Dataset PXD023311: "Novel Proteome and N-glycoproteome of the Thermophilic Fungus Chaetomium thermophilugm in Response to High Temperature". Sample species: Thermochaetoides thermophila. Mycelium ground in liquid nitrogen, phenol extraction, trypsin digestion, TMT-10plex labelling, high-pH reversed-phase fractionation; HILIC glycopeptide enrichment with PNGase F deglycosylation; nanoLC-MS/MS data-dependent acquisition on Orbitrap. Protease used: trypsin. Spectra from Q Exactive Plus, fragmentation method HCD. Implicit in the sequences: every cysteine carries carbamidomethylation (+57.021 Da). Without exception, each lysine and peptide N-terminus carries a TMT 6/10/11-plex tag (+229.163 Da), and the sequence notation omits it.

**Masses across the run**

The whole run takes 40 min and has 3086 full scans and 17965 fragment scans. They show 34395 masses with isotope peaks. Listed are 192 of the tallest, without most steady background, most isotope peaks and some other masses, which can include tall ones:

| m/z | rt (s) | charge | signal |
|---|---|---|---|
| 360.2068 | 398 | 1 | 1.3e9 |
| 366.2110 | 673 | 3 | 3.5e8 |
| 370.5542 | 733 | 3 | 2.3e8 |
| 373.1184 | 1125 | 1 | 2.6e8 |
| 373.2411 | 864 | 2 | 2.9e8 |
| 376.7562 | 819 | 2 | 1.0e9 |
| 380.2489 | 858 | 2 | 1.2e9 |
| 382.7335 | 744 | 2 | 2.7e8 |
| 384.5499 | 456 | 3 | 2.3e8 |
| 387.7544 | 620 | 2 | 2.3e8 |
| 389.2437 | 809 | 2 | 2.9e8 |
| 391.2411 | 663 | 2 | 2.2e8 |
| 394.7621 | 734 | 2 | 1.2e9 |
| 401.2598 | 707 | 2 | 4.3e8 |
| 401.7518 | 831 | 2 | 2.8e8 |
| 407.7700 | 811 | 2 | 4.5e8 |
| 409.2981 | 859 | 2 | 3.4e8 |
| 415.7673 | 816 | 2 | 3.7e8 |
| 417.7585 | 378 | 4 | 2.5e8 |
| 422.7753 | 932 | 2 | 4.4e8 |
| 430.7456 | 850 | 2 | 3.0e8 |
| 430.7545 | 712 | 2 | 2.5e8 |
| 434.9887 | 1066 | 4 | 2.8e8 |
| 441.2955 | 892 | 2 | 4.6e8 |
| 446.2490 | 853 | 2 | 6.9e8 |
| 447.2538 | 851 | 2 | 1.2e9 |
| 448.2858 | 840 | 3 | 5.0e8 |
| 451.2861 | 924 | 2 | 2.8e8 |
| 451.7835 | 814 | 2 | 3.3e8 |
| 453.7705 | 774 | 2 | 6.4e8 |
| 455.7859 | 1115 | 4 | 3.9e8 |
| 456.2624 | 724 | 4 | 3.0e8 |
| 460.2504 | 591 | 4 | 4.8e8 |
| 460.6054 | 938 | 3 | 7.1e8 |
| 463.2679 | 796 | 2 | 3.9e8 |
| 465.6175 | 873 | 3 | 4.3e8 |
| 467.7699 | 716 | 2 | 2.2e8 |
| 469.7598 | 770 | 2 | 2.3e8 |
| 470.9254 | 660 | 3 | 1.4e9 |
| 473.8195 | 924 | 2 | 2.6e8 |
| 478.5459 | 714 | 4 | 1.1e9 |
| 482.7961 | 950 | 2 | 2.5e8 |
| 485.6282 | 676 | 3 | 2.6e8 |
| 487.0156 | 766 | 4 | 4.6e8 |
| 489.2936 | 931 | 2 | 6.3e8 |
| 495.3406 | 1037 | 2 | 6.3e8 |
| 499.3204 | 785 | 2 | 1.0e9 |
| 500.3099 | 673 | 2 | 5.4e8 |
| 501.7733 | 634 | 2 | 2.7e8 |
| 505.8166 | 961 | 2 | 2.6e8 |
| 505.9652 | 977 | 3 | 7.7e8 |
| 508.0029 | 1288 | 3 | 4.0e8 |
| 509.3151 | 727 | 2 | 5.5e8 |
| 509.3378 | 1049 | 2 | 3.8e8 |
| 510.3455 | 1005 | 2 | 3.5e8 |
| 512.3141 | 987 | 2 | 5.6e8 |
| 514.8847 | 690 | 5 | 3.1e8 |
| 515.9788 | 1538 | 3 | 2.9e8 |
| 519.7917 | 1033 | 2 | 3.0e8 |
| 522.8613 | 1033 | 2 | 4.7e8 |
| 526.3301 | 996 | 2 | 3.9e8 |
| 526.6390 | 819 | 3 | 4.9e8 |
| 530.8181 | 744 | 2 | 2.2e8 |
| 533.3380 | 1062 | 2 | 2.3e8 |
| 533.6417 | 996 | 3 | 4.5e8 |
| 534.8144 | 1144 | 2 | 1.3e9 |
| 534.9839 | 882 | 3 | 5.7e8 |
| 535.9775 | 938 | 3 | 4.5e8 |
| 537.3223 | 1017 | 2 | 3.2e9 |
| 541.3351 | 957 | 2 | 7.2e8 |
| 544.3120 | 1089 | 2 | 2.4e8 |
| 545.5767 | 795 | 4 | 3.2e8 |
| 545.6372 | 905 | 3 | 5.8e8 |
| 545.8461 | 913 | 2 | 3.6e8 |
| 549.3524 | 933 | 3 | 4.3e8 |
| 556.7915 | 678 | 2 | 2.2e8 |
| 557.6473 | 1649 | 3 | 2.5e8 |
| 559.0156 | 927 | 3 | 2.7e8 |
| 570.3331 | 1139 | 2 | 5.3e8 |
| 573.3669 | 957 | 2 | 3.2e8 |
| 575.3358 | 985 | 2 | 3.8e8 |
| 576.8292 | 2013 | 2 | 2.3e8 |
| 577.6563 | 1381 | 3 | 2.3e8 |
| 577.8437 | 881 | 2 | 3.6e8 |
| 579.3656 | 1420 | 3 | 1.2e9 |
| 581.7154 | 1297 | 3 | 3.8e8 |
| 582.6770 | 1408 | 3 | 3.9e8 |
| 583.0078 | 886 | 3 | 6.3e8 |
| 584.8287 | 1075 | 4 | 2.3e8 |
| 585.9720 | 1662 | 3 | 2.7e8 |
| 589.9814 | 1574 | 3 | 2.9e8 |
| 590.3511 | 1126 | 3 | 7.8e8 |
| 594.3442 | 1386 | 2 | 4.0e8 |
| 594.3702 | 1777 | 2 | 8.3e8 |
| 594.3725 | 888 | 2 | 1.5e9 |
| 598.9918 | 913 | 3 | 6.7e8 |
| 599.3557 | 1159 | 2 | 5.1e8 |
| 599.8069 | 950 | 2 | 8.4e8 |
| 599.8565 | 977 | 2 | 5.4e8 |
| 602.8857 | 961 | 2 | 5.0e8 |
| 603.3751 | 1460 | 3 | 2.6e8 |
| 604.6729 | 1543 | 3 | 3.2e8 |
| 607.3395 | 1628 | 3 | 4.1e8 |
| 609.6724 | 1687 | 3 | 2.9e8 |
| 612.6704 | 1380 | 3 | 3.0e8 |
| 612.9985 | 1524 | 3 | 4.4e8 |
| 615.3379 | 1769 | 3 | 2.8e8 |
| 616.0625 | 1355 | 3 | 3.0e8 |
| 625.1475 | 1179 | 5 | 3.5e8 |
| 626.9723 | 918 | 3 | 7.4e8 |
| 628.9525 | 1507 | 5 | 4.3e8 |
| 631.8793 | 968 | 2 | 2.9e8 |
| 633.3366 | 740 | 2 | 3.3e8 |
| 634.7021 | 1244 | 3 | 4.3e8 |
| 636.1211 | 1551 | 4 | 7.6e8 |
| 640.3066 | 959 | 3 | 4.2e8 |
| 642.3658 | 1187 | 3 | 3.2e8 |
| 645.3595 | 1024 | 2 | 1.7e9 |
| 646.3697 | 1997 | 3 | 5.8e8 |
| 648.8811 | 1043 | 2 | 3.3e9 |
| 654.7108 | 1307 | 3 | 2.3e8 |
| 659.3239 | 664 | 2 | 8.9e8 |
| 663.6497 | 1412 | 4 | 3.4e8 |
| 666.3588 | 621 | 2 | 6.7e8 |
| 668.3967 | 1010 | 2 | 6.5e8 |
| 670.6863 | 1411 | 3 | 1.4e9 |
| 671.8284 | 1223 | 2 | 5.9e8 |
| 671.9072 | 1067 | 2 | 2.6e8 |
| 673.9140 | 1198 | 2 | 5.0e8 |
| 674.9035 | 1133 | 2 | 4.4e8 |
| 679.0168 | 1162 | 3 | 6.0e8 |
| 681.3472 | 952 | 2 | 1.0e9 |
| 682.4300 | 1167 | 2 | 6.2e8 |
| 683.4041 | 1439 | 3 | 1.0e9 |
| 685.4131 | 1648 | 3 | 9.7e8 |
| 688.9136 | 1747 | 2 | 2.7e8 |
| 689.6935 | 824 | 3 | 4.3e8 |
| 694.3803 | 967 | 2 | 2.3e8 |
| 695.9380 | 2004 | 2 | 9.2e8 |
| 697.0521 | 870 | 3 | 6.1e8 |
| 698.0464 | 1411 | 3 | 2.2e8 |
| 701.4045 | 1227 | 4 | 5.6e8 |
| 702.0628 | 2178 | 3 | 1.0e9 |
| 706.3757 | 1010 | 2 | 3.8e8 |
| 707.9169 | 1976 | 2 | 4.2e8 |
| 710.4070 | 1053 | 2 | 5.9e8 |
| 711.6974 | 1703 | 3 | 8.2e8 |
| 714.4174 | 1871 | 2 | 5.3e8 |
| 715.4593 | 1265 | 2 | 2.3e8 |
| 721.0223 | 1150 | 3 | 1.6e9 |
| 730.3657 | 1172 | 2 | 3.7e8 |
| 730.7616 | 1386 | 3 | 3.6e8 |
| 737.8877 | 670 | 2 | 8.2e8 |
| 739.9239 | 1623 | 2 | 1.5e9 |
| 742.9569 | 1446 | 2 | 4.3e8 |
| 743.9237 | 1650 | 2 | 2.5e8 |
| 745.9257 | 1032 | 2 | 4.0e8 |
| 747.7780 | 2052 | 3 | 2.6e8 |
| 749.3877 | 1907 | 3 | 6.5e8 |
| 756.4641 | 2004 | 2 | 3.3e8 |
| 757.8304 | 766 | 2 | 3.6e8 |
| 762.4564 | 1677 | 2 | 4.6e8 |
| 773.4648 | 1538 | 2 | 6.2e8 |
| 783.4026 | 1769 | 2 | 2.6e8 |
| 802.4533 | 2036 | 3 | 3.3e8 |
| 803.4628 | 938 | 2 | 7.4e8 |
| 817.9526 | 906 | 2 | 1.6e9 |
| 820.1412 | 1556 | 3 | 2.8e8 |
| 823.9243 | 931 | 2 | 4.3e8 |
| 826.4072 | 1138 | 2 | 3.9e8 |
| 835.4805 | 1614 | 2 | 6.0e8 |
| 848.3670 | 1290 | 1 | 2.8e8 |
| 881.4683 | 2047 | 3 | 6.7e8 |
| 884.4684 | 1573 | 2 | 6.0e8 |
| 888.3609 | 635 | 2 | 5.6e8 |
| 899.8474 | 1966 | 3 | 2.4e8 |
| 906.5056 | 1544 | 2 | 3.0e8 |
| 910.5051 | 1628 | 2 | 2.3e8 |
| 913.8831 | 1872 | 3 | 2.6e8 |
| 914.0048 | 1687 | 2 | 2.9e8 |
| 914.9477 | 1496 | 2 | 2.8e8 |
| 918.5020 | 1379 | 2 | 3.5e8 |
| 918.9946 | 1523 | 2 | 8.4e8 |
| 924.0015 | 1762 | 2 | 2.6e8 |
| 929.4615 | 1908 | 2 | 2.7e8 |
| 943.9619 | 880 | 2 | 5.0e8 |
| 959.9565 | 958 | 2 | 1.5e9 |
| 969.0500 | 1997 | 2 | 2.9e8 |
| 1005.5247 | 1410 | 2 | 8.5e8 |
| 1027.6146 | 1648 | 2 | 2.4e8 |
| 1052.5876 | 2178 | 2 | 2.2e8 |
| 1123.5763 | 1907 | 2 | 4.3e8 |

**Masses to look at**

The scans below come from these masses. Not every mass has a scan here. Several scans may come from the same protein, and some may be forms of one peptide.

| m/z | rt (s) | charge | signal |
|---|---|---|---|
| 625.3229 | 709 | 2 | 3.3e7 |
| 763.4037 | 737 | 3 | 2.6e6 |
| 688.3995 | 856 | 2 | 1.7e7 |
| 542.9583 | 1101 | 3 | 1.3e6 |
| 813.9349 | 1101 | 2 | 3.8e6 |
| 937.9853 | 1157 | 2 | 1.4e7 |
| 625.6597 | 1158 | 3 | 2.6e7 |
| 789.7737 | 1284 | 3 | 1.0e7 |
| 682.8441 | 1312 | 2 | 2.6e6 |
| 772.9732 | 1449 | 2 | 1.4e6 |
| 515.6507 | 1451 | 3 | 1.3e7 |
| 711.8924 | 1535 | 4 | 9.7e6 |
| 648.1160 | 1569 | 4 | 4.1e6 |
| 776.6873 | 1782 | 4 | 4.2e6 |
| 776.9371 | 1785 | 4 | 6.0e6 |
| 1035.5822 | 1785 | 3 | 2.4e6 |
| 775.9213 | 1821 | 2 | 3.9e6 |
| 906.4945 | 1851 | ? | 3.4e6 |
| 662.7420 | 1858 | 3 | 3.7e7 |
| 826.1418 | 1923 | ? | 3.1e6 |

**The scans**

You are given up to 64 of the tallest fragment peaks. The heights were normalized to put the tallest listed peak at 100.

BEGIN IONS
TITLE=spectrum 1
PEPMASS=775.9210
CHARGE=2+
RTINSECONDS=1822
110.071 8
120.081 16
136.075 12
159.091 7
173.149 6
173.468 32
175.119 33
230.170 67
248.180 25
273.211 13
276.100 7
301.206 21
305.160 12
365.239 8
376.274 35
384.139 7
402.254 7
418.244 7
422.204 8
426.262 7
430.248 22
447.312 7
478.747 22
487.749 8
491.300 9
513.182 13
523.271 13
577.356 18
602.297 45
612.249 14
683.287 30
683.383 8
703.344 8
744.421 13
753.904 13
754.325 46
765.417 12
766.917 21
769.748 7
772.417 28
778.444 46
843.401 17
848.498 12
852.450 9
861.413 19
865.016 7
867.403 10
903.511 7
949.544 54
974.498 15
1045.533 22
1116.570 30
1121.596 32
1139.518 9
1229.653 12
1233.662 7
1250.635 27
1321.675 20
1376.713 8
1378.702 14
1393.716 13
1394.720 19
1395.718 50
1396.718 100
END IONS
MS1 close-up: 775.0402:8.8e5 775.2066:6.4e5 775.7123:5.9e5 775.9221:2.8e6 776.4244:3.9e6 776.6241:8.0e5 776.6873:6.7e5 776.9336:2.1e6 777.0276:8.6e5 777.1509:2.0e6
Fragment annotation: 120.081 [immonium F]; 175.119 [y1]; 230.170 [intact tag]; 273.211 [a1]; 301.206 [b1]; 305.160 [y2-NH3]; 402.254 [a2]; 418.244 [y3-NH3]; 430.248 [b2]; 602.297 [b4]; 703.344 [b5]; 766.917 [parent-H2O(2+)]; 843.401 [b7-H2O]; 848.498 [y8]; 861.413 [b7]; 949.544 [y9]; 974.498 [b8]; 1045.533 [b9]; 1116.570 [b10]; 1121.596 [y11]; 1229.653 [b11]; 1250.635 [y12]; 1376.713 [b12]
Interpretation: AEGDTASLAALFR
Certainty: 0.99

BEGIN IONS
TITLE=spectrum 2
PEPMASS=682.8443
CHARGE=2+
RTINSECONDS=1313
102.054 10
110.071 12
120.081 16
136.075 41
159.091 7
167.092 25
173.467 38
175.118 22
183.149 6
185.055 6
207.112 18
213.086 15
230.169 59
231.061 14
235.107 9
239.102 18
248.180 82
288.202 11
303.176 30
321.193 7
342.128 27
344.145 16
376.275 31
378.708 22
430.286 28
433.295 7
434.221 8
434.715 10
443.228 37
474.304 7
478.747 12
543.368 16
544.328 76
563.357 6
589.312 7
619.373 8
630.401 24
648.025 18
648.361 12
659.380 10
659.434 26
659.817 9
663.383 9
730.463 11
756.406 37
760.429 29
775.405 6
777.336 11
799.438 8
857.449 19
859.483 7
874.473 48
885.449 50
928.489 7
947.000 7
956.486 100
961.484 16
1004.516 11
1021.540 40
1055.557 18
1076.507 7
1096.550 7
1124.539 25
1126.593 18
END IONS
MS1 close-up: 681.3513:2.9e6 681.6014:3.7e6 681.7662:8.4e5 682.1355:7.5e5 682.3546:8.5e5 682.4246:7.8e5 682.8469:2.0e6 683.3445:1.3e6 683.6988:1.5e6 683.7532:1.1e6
Fragment annotation: nothing assigned
Interpretation: unknown

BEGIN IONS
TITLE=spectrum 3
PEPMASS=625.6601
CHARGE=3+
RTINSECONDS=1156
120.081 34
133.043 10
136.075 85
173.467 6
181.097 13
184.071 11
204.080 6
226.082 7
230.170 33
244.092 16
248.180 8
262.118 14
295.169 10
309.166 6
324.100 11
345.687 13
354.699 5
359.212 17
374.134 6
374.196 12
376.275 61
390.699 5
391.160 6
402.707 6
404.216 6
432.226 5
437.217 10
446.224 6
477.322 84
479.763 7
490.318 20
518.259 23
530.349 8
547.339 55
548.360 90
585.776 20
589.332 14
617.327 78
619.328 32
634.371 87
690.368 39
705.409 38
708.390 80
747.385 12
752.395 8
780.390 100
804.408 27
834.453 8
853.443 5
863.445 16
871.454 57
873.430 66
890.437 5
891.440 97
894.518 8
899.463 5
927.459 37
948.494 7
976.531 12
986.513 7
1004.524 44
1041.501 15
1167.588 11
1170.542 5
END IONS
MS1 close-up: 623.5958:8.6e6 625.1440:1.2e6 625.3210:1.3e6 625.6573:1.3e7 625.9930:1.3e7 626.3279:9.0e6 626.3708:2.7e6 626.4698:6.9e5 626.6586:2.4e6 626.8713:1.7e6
Fragment annotation: 133.043 [immonium C(cam)]; 136.075 [immonium Y]; 230.170 [intact tag]; 324.100 [internal-YC]; 354.699 [y4(2+)]; 359.212 [b1]; 376.275 [y1]; 477.322 [y2]; 530.349 [y3-H2O]; 548.360 [y3]; 619.328 [b3]; 690.368 [b4]; 708.390 [y4]; 747.385 [b5]; 804.408 [b6]; 853.443 [y5-H2O]; 863.445 [a7]; 871.454 [y5]; 873.430 [b7-H2O]; 891.440 [b7]; 976.531 [a8]; 986.513 [b8-H2O]; 1004.524 [b8]; 1167.588 [b9]
Interpretation: EPYAGGSIYCATK
Certainty: 0.99

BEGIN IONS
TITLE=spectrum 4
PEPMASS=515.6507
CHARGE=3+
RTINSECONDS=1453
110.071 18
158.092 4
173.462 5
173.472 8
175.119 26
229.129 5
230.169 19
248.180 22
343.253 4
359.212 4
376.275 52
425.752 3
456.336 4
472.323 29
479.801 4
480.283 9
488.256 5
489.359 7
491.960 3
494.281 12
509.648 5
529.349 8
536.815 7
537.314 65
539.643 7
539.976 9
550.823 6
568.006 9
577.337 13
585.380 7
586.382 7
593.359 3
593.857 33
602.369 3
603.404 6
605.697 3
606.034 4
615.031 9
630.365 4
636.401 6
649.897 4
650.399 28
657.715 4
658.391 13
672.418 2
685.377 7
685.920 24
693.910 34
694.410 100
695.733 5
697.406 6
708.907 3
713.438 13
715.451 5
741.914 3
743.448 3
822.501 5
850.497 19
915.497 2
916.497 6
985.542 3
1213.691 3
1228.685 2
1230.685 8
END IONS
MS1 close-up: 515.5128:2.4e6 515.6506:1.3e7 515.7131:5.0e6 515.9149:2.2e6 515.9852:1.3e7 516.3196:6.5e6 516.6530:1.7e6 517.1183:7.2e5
Fragment annotation: 158.092 [y1-NH3]; 175.119 [y1]; 229.129 [y2-NH3]; 230.169 [intact tag]; 359.212 [b1]; 472.323 [y4]; 479.801 [b4(2+)]; 488.256 [b2]; 509.648 [parent-H2O(3+)]; 529.349 [y7(2+)]; 537.314 [b5(2+)]; 593.857 [b6(2+)]; 650.399 [b7(2+)]; 685.920 [b8(2+)]
Interpretation: EELKDLLAR
Certainty: 0.99

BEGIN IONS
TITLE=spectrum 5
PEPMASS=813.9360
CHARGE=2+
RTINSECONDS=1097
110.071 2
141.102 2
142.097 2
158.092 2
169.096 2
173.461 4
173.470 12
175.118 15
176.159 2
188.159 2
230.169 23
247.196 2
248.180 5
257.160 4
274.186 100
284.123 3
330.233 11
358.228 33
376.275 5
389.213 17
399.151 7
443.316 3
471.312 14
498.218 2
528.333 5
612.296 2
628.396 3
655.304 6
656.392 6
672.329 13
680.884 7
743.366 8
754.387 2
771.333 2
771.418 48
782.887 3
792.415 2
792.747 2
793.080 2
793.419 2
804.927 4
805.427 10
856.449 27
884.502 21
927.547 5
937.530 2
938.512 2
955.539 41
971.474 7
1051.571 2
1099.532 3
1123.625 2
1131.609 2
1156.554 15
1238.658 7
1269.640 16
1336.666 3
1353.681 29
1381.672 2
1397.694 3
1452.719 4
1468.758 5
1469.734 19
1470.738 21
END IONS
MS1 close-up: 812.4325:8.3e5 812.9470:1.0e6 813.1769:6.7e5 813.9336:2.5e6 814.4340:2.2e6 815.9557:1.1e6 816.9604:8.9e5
Fragment annotation: 141.102 [internal-AP-CO]; 158.092 [y1-NH3]; 169.096 [internal-AP]; 175.118 [y1]; 230.169 [intact tag]; 257.160 [y2-NH3]; 274.186 [y2]; 284.123 [internal-PAD]; 330.233 [a1]; 358.228 [b1]; 389.213 [y3]; 399.151 [internal-PADD]; 443.316 [a2]; 471.312 [b2]; 498.218 [internal-PADDV]; 528.333 [b3]; 628.396 [a4]; 655.304 [y6-NH3]; 656.392 [b4]; 672.329 [y6]; 743.366 [y7]; 754.387 [b5-NH3]; 771.418 [b5]; 804.927 [parent-H2O(2+)]; 805.427 [parent-NH3(2+)]; 856.449 [y8]; 884.502 [b6]; 927.547 [a7]; 937.530 [b7-H2O]; 938.512 [b7-NH3]; 955.539 [b7]; 971.474 [y9]; 1099.532 [y10]; 1123.625 [b9]; 1156.554 [y11]; 1238.658 [b10]; 1269.640 [y12]; 1336.666 [b11-NH3]; 1353.681 [b11]
Interpretation: QLGQDLAPADDVR
Certainty: 0.99

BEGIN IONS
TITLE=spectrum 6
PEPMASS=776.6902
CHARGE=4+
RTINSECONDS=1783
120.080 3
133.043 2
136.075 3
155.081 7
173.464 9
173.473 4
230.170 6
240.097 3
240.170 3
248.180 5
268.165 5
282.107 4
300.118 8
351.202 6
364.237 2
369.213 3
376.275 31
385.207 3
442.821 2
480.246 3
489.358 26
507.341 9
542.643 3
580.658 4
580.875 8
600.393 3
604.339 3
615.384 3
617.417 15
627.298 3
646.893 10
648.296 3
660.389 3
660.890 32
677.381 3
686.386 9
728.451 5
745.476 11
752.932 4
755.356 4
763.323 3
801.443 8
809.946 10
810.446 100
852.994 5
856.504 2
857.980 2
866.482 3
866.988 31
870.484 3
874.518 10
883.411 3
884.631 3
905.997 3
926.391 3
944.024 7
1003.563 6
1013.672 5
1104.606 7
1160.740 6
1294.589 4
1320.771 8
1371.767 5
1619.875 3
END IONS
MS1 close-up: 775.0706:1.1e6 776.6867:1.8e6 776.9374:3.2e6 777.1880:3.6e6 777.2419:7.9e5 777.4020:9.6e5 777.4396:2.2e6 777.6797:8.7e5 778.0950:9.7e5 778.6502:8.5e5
Fragment annotation: 120.080 [immonium F]; 133.043 [immonium C(cam)]; 155.081 [internal-PG]; 230.170 [intact tag]; 268.165 [internal-IPG]; 282.107 [internal-PSD-H2O]; 300.118 [internal-PSD]; 369.213 [internal-PGLT]; 376.275 [y1]; 442.821 [b4(2+)]; 489.358 [y2]; 507.341 [b5(2+)]; 580.875 [b6(2+)]; 600.393 [y3-NH3]; 617.417 [y3]; 627.298 [internal-PGLTEE]; 660.890 [b7(2+)]; 677.381 [y10-H2O(2+)]; 686.386 [y10(2+)]; 728.451 [y4-NH3]; 745.476 [y4]; 752.932 [b9(2+)]; 801.443 [b10-H2O(2+)]; 810.446 [b10(2+)]; 856.504 [y5-H2O]; 857.980 [b11-H2O(2+)]; 866.988 [b11(2+)]; 874.518 [y5]; 884.631 [b4]; 944.024 [b13(2+)]; 1003.563 [y6]; 1013.672 [b5]; 1104.606 [y7]; 1160.740 [b6]; 1320.771 [b7]; 1371.767 [y10]; 1619.875 [b10]
Interpretation: KVVVEFCPSDIPGLTEEQQLK
Certainty: 0.99

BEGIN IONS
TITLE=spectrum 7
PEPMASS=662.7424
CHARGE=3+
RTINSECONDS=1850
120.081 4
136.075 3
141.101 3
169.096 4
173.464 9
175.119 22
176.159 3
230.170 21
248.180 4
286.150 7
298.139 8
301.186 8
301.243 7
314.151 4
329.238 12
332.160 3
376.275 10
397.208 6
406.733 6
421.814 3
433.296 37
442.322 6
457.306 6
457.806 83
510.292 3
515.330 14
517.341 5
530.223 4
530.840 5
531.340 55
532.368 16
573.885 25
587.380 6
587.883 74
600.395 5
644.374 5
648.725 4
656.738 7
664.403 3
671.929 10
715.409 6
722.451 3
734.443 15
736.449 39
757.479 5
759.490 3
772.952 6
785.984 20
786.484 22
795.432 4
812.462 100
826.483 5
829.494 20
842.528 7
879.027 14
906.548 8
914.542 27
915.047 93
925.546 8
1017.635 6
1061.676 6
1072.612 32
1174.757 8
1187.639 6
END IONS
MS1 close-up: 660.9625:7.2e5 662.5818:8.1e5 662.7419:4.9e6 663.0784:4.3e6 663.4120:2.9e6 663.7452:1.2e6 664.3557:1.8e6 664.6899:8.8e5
Fragment annotation: 120.081 [immonium F]; 141.101 [internal-PA-CO]; 169.096 [internal-PA]; 175.119 [y1]; 230.170 [intact tag]; 286.150 [y2-NH3]; 298.139 [internal-PAE]; 301.243 [a1]; 329.238 [b1]; 397.208 [internal-PAEV]; 406.733 [y7(2+)]; 442.322 [b2]; 457.806 [b4(2+)]; 510.292 [internal-PAEVL]; 515.330 [y4]; 531.340 [b5(2+)]; 587.883 [b6(2+)]; 644.374 [y5]; 656.738 [parent-H2O(3+)]; 671.929 [b8(2+)]; 715.409 [y6]; 736.449 [b9(2+)]; 772.952 [y11(2+)]; 785.984 [b10(2+)]; 786.484 [b10(2+) iso1]; 795.432 [y7-NH3]; 812.462 [y7]; 829.494 [y12(2+)]; 842.528 [b11(2+)]; 906.548 [b12(2+)]; 925.546 [y8]; 1061.676 [b5]; 1072.612 [y9]; 1174.757 [b6]; 1187.639 [y10]
Interpretation: VLKDFIPAEVLQR
Certainty: 0.99

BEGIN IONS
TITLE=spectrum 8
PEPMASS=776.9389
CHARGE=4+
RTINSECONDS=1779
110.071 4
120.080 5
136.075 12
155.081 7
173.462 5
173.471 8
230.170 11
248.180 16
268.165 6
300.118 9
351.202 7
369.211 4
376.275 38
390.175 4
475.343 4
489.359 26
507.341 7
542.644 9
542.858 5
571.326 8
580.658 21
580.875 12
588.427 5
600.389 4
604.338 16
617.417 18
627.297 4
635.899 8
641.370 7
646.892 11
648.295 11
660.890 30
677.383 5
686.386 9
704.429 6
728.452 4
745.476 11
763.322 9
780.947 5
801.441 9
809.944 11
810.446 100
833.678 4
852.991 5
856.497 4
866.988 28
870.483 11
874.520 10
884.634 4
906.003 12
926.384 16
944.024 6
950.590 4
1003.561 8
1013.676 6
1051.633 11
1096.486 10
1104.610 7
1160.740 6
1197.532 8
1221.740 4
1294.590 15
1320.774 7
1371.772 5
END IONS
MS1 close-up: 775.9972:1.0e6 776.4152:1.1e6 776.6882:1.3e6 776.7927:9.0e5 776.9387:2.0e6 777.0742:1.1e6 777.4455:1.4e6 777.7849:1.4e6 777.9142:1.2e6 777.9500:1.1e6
Fragment annotation: 120.080 [immonium F]; 155.081 [internal-PG]; 230.170 [intact tag]; 268.165 [internal-IPG]; 300.118 [internal-PSD]; 369.211 [internal-PGLT]; 376.275 [y1]; 489.359 [y2]; 507.341 [b5(2+)]; 580.875 [b6(2+)]; 600.389 [y3-NH3]; 617.417 [y3]; 627.297 [internal-PGLTEE]; 660.890 [b7(2+)]; 677.383 [y10-H2O(2+)]; 686.386 [y10(2+)]; 728.452 [y4-NH3]; 745.476 [y4]; 801.441 [b10-H2O(2+)]; 810.446 [b10(2+)]; 866.988 [b11(2+)]; 874.520 [y5]; 884.634 [b4]; 944.024 [b13(2+)]; 1003.561 [y6]; 1013.676 [b5]; 1104.610 [y7]; 1160.740 [b6]; 1320.774 [b7]; 1371.772 [y10]
Interpretation: KVVVEFCPSDIPGLTEEQQLK via the M+1 peak
Certainty: 0.99

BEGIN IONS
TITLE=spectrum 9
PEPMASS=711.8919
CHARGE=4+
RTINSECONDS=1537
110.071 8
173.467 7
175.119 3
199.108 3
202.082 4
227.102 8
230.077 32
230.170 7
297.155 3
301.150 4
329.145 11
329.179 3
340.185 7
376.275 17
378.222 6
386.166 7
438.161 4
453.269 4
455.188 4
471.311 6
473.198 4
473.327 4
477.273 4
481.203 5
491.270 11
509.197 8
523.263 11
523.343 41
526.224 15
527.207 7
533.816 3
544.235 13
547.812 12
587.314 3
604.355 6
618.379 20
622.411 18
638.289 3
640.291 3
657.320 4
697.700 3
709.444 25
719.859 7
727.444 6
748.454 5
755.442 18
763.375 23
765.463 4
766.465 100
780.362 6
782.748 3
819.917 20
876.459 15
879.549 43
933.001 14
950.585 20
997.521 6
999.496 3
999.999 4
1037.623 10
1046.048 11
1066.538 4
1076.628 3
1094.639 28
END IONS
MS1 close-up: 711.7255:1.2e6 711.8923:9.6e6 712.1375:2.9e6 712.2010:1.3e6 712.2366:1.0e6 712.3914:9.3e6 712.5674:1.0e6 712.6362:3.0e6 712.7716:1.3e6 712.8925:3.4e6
Fragment annotation: 110.071 [immonium H]; 175.119 [y1]; 230.170 [intact tag]; 378.222 [b4(2+)]; 471.311 [b2]; 491.270 [b6(2+)]; 523.263 [y4]; 547.812 [b7(2+)]; 604.355 [b8(2+)]; 618.379 [b3]; 727.444 [a4]; 755.442 [b4]
Interpretation: QLFHPELLISGKEDAANNYAR
Certainty: 0.90

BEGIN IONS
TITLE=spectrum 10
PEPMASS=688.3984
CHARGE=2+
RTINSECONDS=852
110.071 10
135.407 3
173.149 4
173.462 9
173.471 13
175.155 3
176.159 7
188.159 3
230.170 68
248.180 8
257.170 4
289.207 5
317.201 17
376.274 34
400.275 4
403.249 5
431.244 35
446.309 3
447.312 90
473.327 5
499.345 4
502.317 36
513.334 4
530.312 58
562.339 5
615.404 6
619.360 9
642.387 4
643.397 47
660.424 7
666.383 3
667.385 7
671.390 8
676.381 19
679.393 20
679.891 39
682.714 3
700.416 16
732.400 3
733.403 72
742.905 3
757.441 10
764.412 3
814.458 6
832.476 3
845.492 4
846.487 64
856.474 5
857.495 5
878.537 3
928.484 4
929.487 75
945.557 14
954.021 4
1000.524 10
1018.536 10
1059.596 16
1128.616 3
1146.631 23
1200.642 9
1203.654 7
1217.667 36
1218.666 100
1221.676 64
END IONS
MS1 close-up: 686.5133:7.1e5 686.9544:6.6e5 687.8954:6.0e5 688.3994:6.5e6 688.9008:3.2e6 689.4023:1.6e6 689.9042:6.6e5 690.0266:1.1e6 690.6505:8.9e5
Fragment annotation: 230.170 [intact tag]; 289.207 [a1]; 317.201 [b1]; 376.274 [y1]; 403.249 [a2]; 431.244 [b2]; 447.312 [y2]; 502.317 [a3]; 530.312 [b3]; 562.339 [y3]; 615.404 [a4]; 619.360 [y4]; 643.397 [b4]; 676.381 [y5]; 679.393 [parent-H2O(2+)]; 679.891 [parent-NH3(2+)]; 700.416 [b5]; 733.403 [y6]; 757.441 [b6]; 814.458 [b7]; 846.487 [y7]; 929.487 [b8]; 945.557 [y8]; 1000.524 [b9]; 1059.596 [y9]
Interpretation: SNVLGGGDAK
Certainty: 0.99

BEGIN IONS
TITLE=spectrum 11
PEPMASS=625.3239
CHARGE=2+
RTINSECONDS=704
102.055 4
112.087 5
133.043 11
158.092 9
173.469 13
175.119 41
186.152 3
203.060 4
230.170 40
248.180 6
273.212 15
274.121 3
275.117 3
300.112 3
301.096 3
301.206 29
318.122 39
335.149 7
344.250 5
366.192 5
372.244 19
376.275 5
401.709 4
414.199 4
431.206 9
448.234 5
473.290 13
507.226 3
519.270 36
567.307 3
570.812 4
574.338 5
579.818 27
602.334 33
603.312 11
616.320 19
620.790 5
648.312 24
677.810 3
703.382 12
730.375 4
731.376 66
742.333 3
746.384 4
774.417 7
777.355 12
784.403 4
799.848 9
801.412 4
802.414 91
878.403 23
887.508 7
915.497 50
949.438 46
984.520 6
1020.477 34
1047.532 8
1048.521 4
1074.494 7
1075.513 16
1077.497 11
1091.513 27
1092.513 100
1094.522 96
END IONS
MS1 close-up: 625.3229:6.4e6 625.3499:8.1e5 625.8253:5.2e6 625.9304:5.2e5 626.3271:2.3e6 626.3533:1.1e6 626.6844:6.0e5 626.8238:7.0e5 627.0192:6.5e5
Fragment annotation: 102.055 [immonium E]; 112.087 [immonium R-NH3]; 133.043 [immonium C(cam)]; 158.092 [y1-NH3]; 175.119 [y1]; 230.170 [intact tag]; 273.212 [a1]; 274.121 [internal-LC]; 301.206 [b1]; 318.122 [y2-NH3]; 335.149 [y2]; 344.250 [a2]; 372.244 [b2]; 431.206 [y3-NH3]; 448.234 [y3]; 473.290 [b3]; 519.270 [y4]; 574.338 [a4]; 602.334 [b4]; 616.320 [parent-H2O(2+)]; 648.312 [y5]; 703.382 [a5]; 731.376 [b5]; 774.417 [a6]; 777.355 [y6]; 784.403 [b6-H2O]; 802.414 [b6]; 878.403 [y7]; 887.508 [a7]; 915.497 [b7]; 949.438 [y8]
Interpretation: AATEEALCR
Certainty: 0.99

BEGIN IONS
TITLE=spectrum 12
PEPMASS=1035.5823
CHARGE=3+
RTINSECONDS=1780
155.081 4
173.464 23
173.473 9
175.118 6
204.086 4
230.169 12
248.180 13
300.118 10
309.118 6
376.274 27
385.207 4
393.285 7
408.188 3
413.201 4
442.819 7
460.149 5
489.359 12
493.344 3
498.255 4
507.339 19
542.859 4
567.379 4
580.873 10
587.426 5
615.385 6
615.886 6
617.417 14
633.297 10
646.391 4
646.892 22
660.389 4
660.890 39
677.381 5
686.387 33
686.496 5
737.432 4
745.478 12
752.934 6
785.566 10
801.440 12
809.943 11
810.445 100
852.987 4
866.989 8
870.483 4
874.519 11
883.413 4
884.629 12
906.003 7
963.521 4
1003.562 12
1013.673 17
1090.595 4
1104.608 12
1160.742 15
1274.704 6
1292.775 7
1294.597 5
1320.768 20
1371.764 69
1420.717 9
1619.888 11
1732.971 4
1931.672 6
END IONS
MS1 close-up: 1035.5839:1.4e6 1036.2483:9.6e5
Fragment annotation: 155.081 [internal-PG]; 230.169 [intact tag]; 300.118 [internal-PSD]; 376.274 [y1]; 393.285 [b3(2+)]; 413.201 [internal-PSDI]; 442.819 [b4(2+)]; 460.149 [internal-CPSD]; 489.359 [y2]; 498.255 [internal-PGLTE]; 507.339 [b5(2+)]; 580.873 [b6(2+)]; 587.426 [b1]; 617.417 [y3]; 660.890 [b7(2+)]; 677.381 [y10-H2O(2+)]; 686.387 [y10(2+)]; 686.496 [b2]; 745.478 [y4]; 752.934 [b9(2+)]; 785.566 [b3]; 801.440 [b10-H2O(2+)]; 810.445 [b10(2+)]; 866.989 [b11(2+)]; 874.519 [y5]; 884.629 [b4]; 1003.562 [y6]; 1013.673 [b5]; 1104.608 [y7]; 1160.742 [b6]; 1274.704 [y9]; 1292.775 [a7]; 1320.768 [b7]; 1371.764 [y10]; 1619.888 [b10]; 1732.971 [b11]
Interpretation: KVVVEFCPSDIPGLTEEQQLK via the M+1 peak
Certainty: 0.99

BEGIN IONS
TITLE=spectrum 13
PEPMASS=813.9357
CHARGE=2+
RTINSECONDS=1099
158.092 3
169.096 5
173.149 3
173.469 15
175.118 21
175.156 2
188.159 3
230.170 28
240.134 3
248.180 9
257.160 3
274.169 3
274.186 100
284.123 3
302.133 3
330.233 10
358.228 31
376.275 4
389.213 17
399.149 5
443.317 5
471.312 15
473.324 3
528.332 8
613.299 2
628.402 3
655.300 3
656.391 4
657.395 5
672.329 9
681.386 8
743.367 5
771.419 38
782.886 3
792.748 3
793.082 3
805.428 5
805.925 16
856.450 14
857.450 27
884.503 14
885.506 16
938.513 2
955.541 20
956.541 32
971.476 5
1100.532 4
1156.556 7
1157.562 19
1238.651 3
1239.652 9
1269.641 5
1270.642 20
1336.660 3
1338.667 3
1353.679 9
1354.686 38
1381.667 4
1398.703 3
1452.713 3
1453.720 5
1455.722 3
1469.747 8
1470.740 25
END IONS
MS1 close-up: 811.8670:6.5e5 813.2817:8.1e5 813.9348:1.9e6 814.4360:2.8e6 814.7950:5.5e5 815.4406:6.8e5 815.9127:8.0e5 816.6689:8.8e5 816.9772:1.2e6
The same precursor as scan 5 and at about the same time. The peaks in common include that scan's y2, y3, y6, y7, y8, y9, y11 and y12.
Fragment annotation: 158.092 [y1-NH3]; 169.096 [internal-AP]; 175.118 [y1]; 230.170 [intact tag]; 240.134 [internal-APA]; 257.160 [y2-NH3]; 274.186 [y2]; 284.123 [internal-PAD]; 330.233 [a1]; 358.228 [b1]; 389.213 [y3]; 399.149 [internal-PADD]; 443.317 [a2]; 471.312 [b2]; 528.332 [b3]; 655.300 [y6-NH3]; 656.391 [b4]; 672.329 [y6]; 743.367 [y7]; 771.419 [b5]; 805.428 [parent-NH3(2+)]; 856.450 [y8]; 884.503 [b6]; 938.513 [b7-NH3]; 955.541 [b7]; 971.476 [y9]; 1156.556 [y11]; 1238.651 [b10]; 1269.641 [y12]; 1336.660 [b11-NH3]; 1353.679 [b11]
Interpretation: QLGQDLAPADDVR
Certainty: 0.99

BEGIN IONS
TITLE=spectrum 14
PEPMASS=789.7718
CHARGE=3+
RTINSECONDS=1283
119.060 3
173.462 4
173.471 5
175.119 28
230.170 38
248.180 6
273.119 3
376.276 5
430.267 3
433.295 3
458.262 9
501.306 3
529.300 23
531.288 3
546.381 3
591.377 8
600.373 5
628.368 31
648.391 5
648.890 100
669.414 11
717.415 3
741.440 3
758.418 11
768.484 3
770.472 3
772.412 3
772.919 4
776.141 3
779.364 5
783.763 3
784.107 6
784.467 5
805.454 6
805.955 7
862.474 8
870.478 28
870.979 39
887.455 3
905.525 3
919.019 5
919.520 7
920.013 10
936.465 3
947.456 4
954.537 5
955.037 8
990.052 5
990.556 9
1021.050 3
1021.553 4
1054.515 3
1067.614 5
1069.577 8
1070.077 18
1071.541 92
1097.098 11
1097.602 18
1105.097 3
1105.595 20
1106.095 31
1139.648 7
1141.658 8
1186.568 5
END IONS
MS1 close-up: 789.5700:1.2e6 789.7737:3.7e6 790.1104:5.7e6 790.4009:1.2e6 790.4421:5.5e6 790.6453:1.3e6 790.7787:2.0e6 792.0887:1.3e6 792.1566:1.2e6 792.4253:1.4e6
Fragment annotation: 175.119 [y1]; 230.170 [intact tag]; 273.119 [y2-NH3]; 430.267 [a2]; 458.262 [b2]; 501.306 [a3]; 529.300 [b3]; 531.288 [y5]; 591.377 [b7(2+)]; 600.373 [a4]; 628.368 [b4]; 648.890 [b8(2+)]; 669.414 [internal-PVKD]; 758.418 [y8]; 772.412 [y13(2+)]; 772.919 [y13(2+) iso1]; 805.454 [b11(2+)]; 805.955 [b11(2+) iso1]; 862.474 [b13(2+)]; 870.478 [y15(2+)]; 870.979 [y15(2+) iso1]; 887.455 [y9]; 919.019 [b14(2+)]; 919.520 [b14(2+) iso1]; 920.013 [y16(2+)]; 954.537 [b15(2+)]; 955.037 [b15(2+) iso1]; 990.052 [b16(2+)]; 990.556 [b16(2+) iso1]; 1021.050 [y18(2+)]; 1021.553 [y18(2+) iso1]; 1054.515 [y11-NH3]; 1071.541 [y11]; 1097.098 [b18(2+)]; 1097.602 [b18(2+) iso1]; 1186.568 [y12]
Interpretation: PMAVPVKDPSEGGLAAVDR
Certainty: 0.99

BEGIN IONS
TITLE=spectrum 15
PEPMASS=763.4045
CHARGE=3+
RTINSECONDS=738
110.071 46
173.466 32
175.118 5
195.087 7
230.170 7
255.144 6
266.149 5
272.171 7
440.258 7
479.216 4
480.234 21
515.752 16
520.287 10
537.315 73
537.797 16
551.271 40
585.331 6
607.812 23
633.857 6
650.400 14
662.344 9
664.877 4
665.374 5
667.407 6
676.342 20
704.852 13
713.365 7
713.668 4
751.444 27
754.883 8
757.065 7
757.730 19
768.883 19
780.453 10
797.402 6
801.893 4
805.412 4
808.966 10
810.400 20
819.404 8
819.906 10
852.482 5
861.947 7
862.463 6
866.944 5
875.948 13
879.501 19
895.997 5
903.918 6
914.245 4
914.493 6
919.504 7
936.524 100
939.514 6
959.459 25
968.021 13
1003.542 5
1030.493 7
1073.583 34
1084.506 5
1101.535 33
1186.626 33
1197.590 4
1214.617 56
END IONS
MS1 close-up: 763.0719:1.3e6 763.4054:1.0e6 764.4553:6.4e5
Fragment annotation: 110.071 [immonium H]; 175.118 [y1]; 195.087 [internal-HG]; 230.170 [intact tag]; 255.144 [y2-NH3]; 266.149 [internal-PPA]; 272.171 [y2]; 440.258 [y4]; 480.234 [b6(2+)]; 515.752 [b7(2+)]; 520.287 [y5-NH3]; 537.315 [y5]; 551.271 [b8(2+)]; 607.812 [b9(2+)]; 650.400 [y6]; 664.877 [y13(2+)]; 665.374 [y13(2+) iso1]; 676.342 [b10(2+)]; 704.852 [b11(2+)]; 751.444 [y7]; 757.065 [parent-H2O(3+)]; 768.883 [b12(2+)]; 810.400 [b13-H2O(2+)]; 819.404 [b13(2+)]; 819.906 [b13(2+) iso1]; 866.944 [b14-H2O(2+)]; 875.948 [b14(2+)]; 879.501 [y8]; 919.504 [y9-NH3]; 936.524 [y9]; 959.459 [b6]; 1030.493 [b7]; 1073.583 [y10]; 1084.506 [b8-NH3]; 1101.535 [b8]; 1186.626 [a9]; 1197.590 [b9-NH3]; 1214.617 [b9]
Interpretation: RAEEEDAALHGQTLPPAPR via the M+1 peak
Certainty: 0.99

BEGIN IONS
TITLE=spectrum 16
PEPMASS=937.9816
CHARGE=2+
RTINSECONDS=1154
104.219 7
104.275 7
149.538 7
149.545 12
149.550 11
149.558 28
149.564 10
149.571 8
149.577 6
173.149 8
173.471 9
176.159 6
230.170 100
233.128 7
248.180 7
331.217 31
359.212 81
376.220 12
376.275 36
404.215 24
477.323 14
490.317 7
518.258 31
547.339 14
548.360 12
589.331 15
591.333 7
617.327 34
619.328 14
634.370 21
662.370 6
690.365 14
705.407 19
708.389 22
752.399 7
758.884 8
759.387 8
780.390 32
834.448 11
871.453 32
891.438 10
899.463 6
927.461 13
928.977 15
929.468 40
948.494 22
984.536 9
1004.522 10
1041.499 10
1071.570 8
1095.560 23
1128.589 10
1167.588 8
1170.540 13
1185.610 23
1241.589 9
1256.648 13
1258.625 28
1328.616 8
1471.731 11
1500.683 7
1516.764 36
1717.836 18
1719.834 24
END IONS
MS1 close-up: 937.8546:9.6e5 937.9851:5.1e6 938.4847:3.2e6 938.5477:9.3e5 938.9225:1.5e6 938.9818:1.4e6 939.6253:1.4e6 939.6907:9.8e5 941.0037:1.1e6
Same neutral mass as scan 3, at another charge and at about the same time. Recurring here: that scan's b7, b8, b9, y1, y2, y3, y4 and y5.
Fragment annotation: 230.170 [intact tag]; 331.217 [a1]; 359.212 [b1]; 376.275 [y1]; 477.323 [y2]; 548.360 [y3]; 591.333 [a3]; 619.328 [b3]; 662.370 [a4]; 690.365 [b4]; 708.389 [y4]; 758.884 [y12(2+)]; 759.387 [y12(2+) iso1]; 871.453 [y5]; 891.438 [b7]; 928.977 [parent-H2O(2+)]; 929.468 [parent-NH3(2+)]; 984.536 [y6]; 1004.522 [b8]; 1071.570 [y7]; 1128.589 [y8]; 1167.588 [b9]; 1185.610 [y9]; 1256.648 [y10]; 1516.764 [y12]
Interpretation: EPYAGGSIYCATK
Certainty: 0.90

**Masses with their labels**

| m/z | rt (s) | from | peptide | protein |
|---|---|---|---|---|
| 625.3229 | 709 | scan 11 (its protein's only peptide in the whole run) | AATEEALCR | nicotinate phosphoribosyltransferase (G0SCT6) (rests on one peptide) |
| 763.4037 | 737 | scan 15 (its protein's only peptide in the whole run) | RAEEEDAALHGQTLPPAPR via the M+1 peak | Alkaline phosphatase (G0S6W0) (rests on one peptide) |
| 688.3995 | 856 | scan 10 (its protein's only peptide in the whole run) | SNVLGGGDAK | Uncharacterized protein (G0SBI2) (rests on one peptide) |
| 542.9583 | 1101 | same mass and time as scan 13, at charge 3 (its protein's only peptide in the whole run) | QLGQDLAPADDVR | asparagine--tRNA ligase (G0S2F5) (rests on one peptide) |
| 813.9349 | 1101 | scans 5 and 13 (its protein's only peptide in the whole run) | QLGQDLAPADDVR | asparagine--tRNA ligase (G0S2F5) (rests on one peptide) |
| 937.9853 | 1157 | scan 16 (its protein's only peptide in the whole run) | EPYAGGSIYCATK | Major facilitator superfamily (MFS) profile domain-containing protein (G0S5W4) (rests on one peptide) |
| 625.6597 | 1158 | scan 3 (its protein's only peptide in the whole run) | EPYAGGSIYCATK | Major facilitator superfamily (MFS) profile domain-containing protein (G0S5W4) (rests on one peptide) |
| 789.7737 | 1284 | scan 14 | PMAVPVKDPSEGGLAAVDR | Tubulin alpha chain (G0SHT4) |
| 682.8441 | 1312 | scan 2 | unlabelled | - |
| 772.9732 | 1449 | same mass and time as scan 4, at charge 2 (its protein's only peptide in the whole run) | EELKDLLAR | [acyl-carrier-protein] S-malonyltransferase (G0S9A1) (rests on one peptide) |
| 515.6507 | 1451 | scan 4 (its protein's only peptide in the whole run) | EELKDLLAR | [acyl-carrier-protein] S-malonyltransferase (G0S9A1) (rests on one peptide) |
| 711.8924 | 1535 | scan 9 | QLFHPELLISGKEDAANNYAR | Tubulin alpha chain (G0SHT4) |
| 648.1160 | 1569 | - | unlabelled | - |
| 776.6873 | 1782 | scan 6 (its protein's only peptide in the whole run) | KVVVEFCPSDIPGLTEEQQLK | Small ribosomal subunit protein mS35 mitochondrial conserved domain-containing protein (G0S998) (rests on one peptide) |
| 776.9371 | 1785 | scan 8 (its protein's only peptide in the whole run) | KVVVEFCPSDIPGLTEEQQLK via the M+1 peak | Small ribosomal subunit protein mS35 mitochondrial conserved domain-containing protein (G0S998) (rests on one peptide) |
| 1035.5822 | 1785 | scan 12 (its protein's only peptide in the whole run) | KVVVEFCPSDIPGLTEEQQLK via the M+1 peak | Small ribosomal subunit protein mS35 mitochondrial conserved domain-containing protein (G0S998) (rests on one peptide) |
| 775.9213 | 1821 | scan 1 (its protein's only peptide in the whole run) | AEGDTASLAALFR | DUF1237 domain-containing protein (G0S9U4) (rests on one peptide) |
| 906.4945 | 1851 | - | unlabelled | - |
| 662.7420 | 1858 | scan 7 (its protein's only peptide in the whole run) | VLKDFIPAEVLQR | Ubiquitin-like domain-containing protein (G0RYB1) (rests on one peptide) |
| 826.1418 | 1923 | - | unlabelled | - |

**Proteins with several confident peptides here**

- Scans 9 and 14: 2 peptides of Tubulin alpha chain (CTHT_0073290, G0SHT4, Chaetomium thermophilum). These scans cover residues 86-106 and 361-379 of its 454 residues.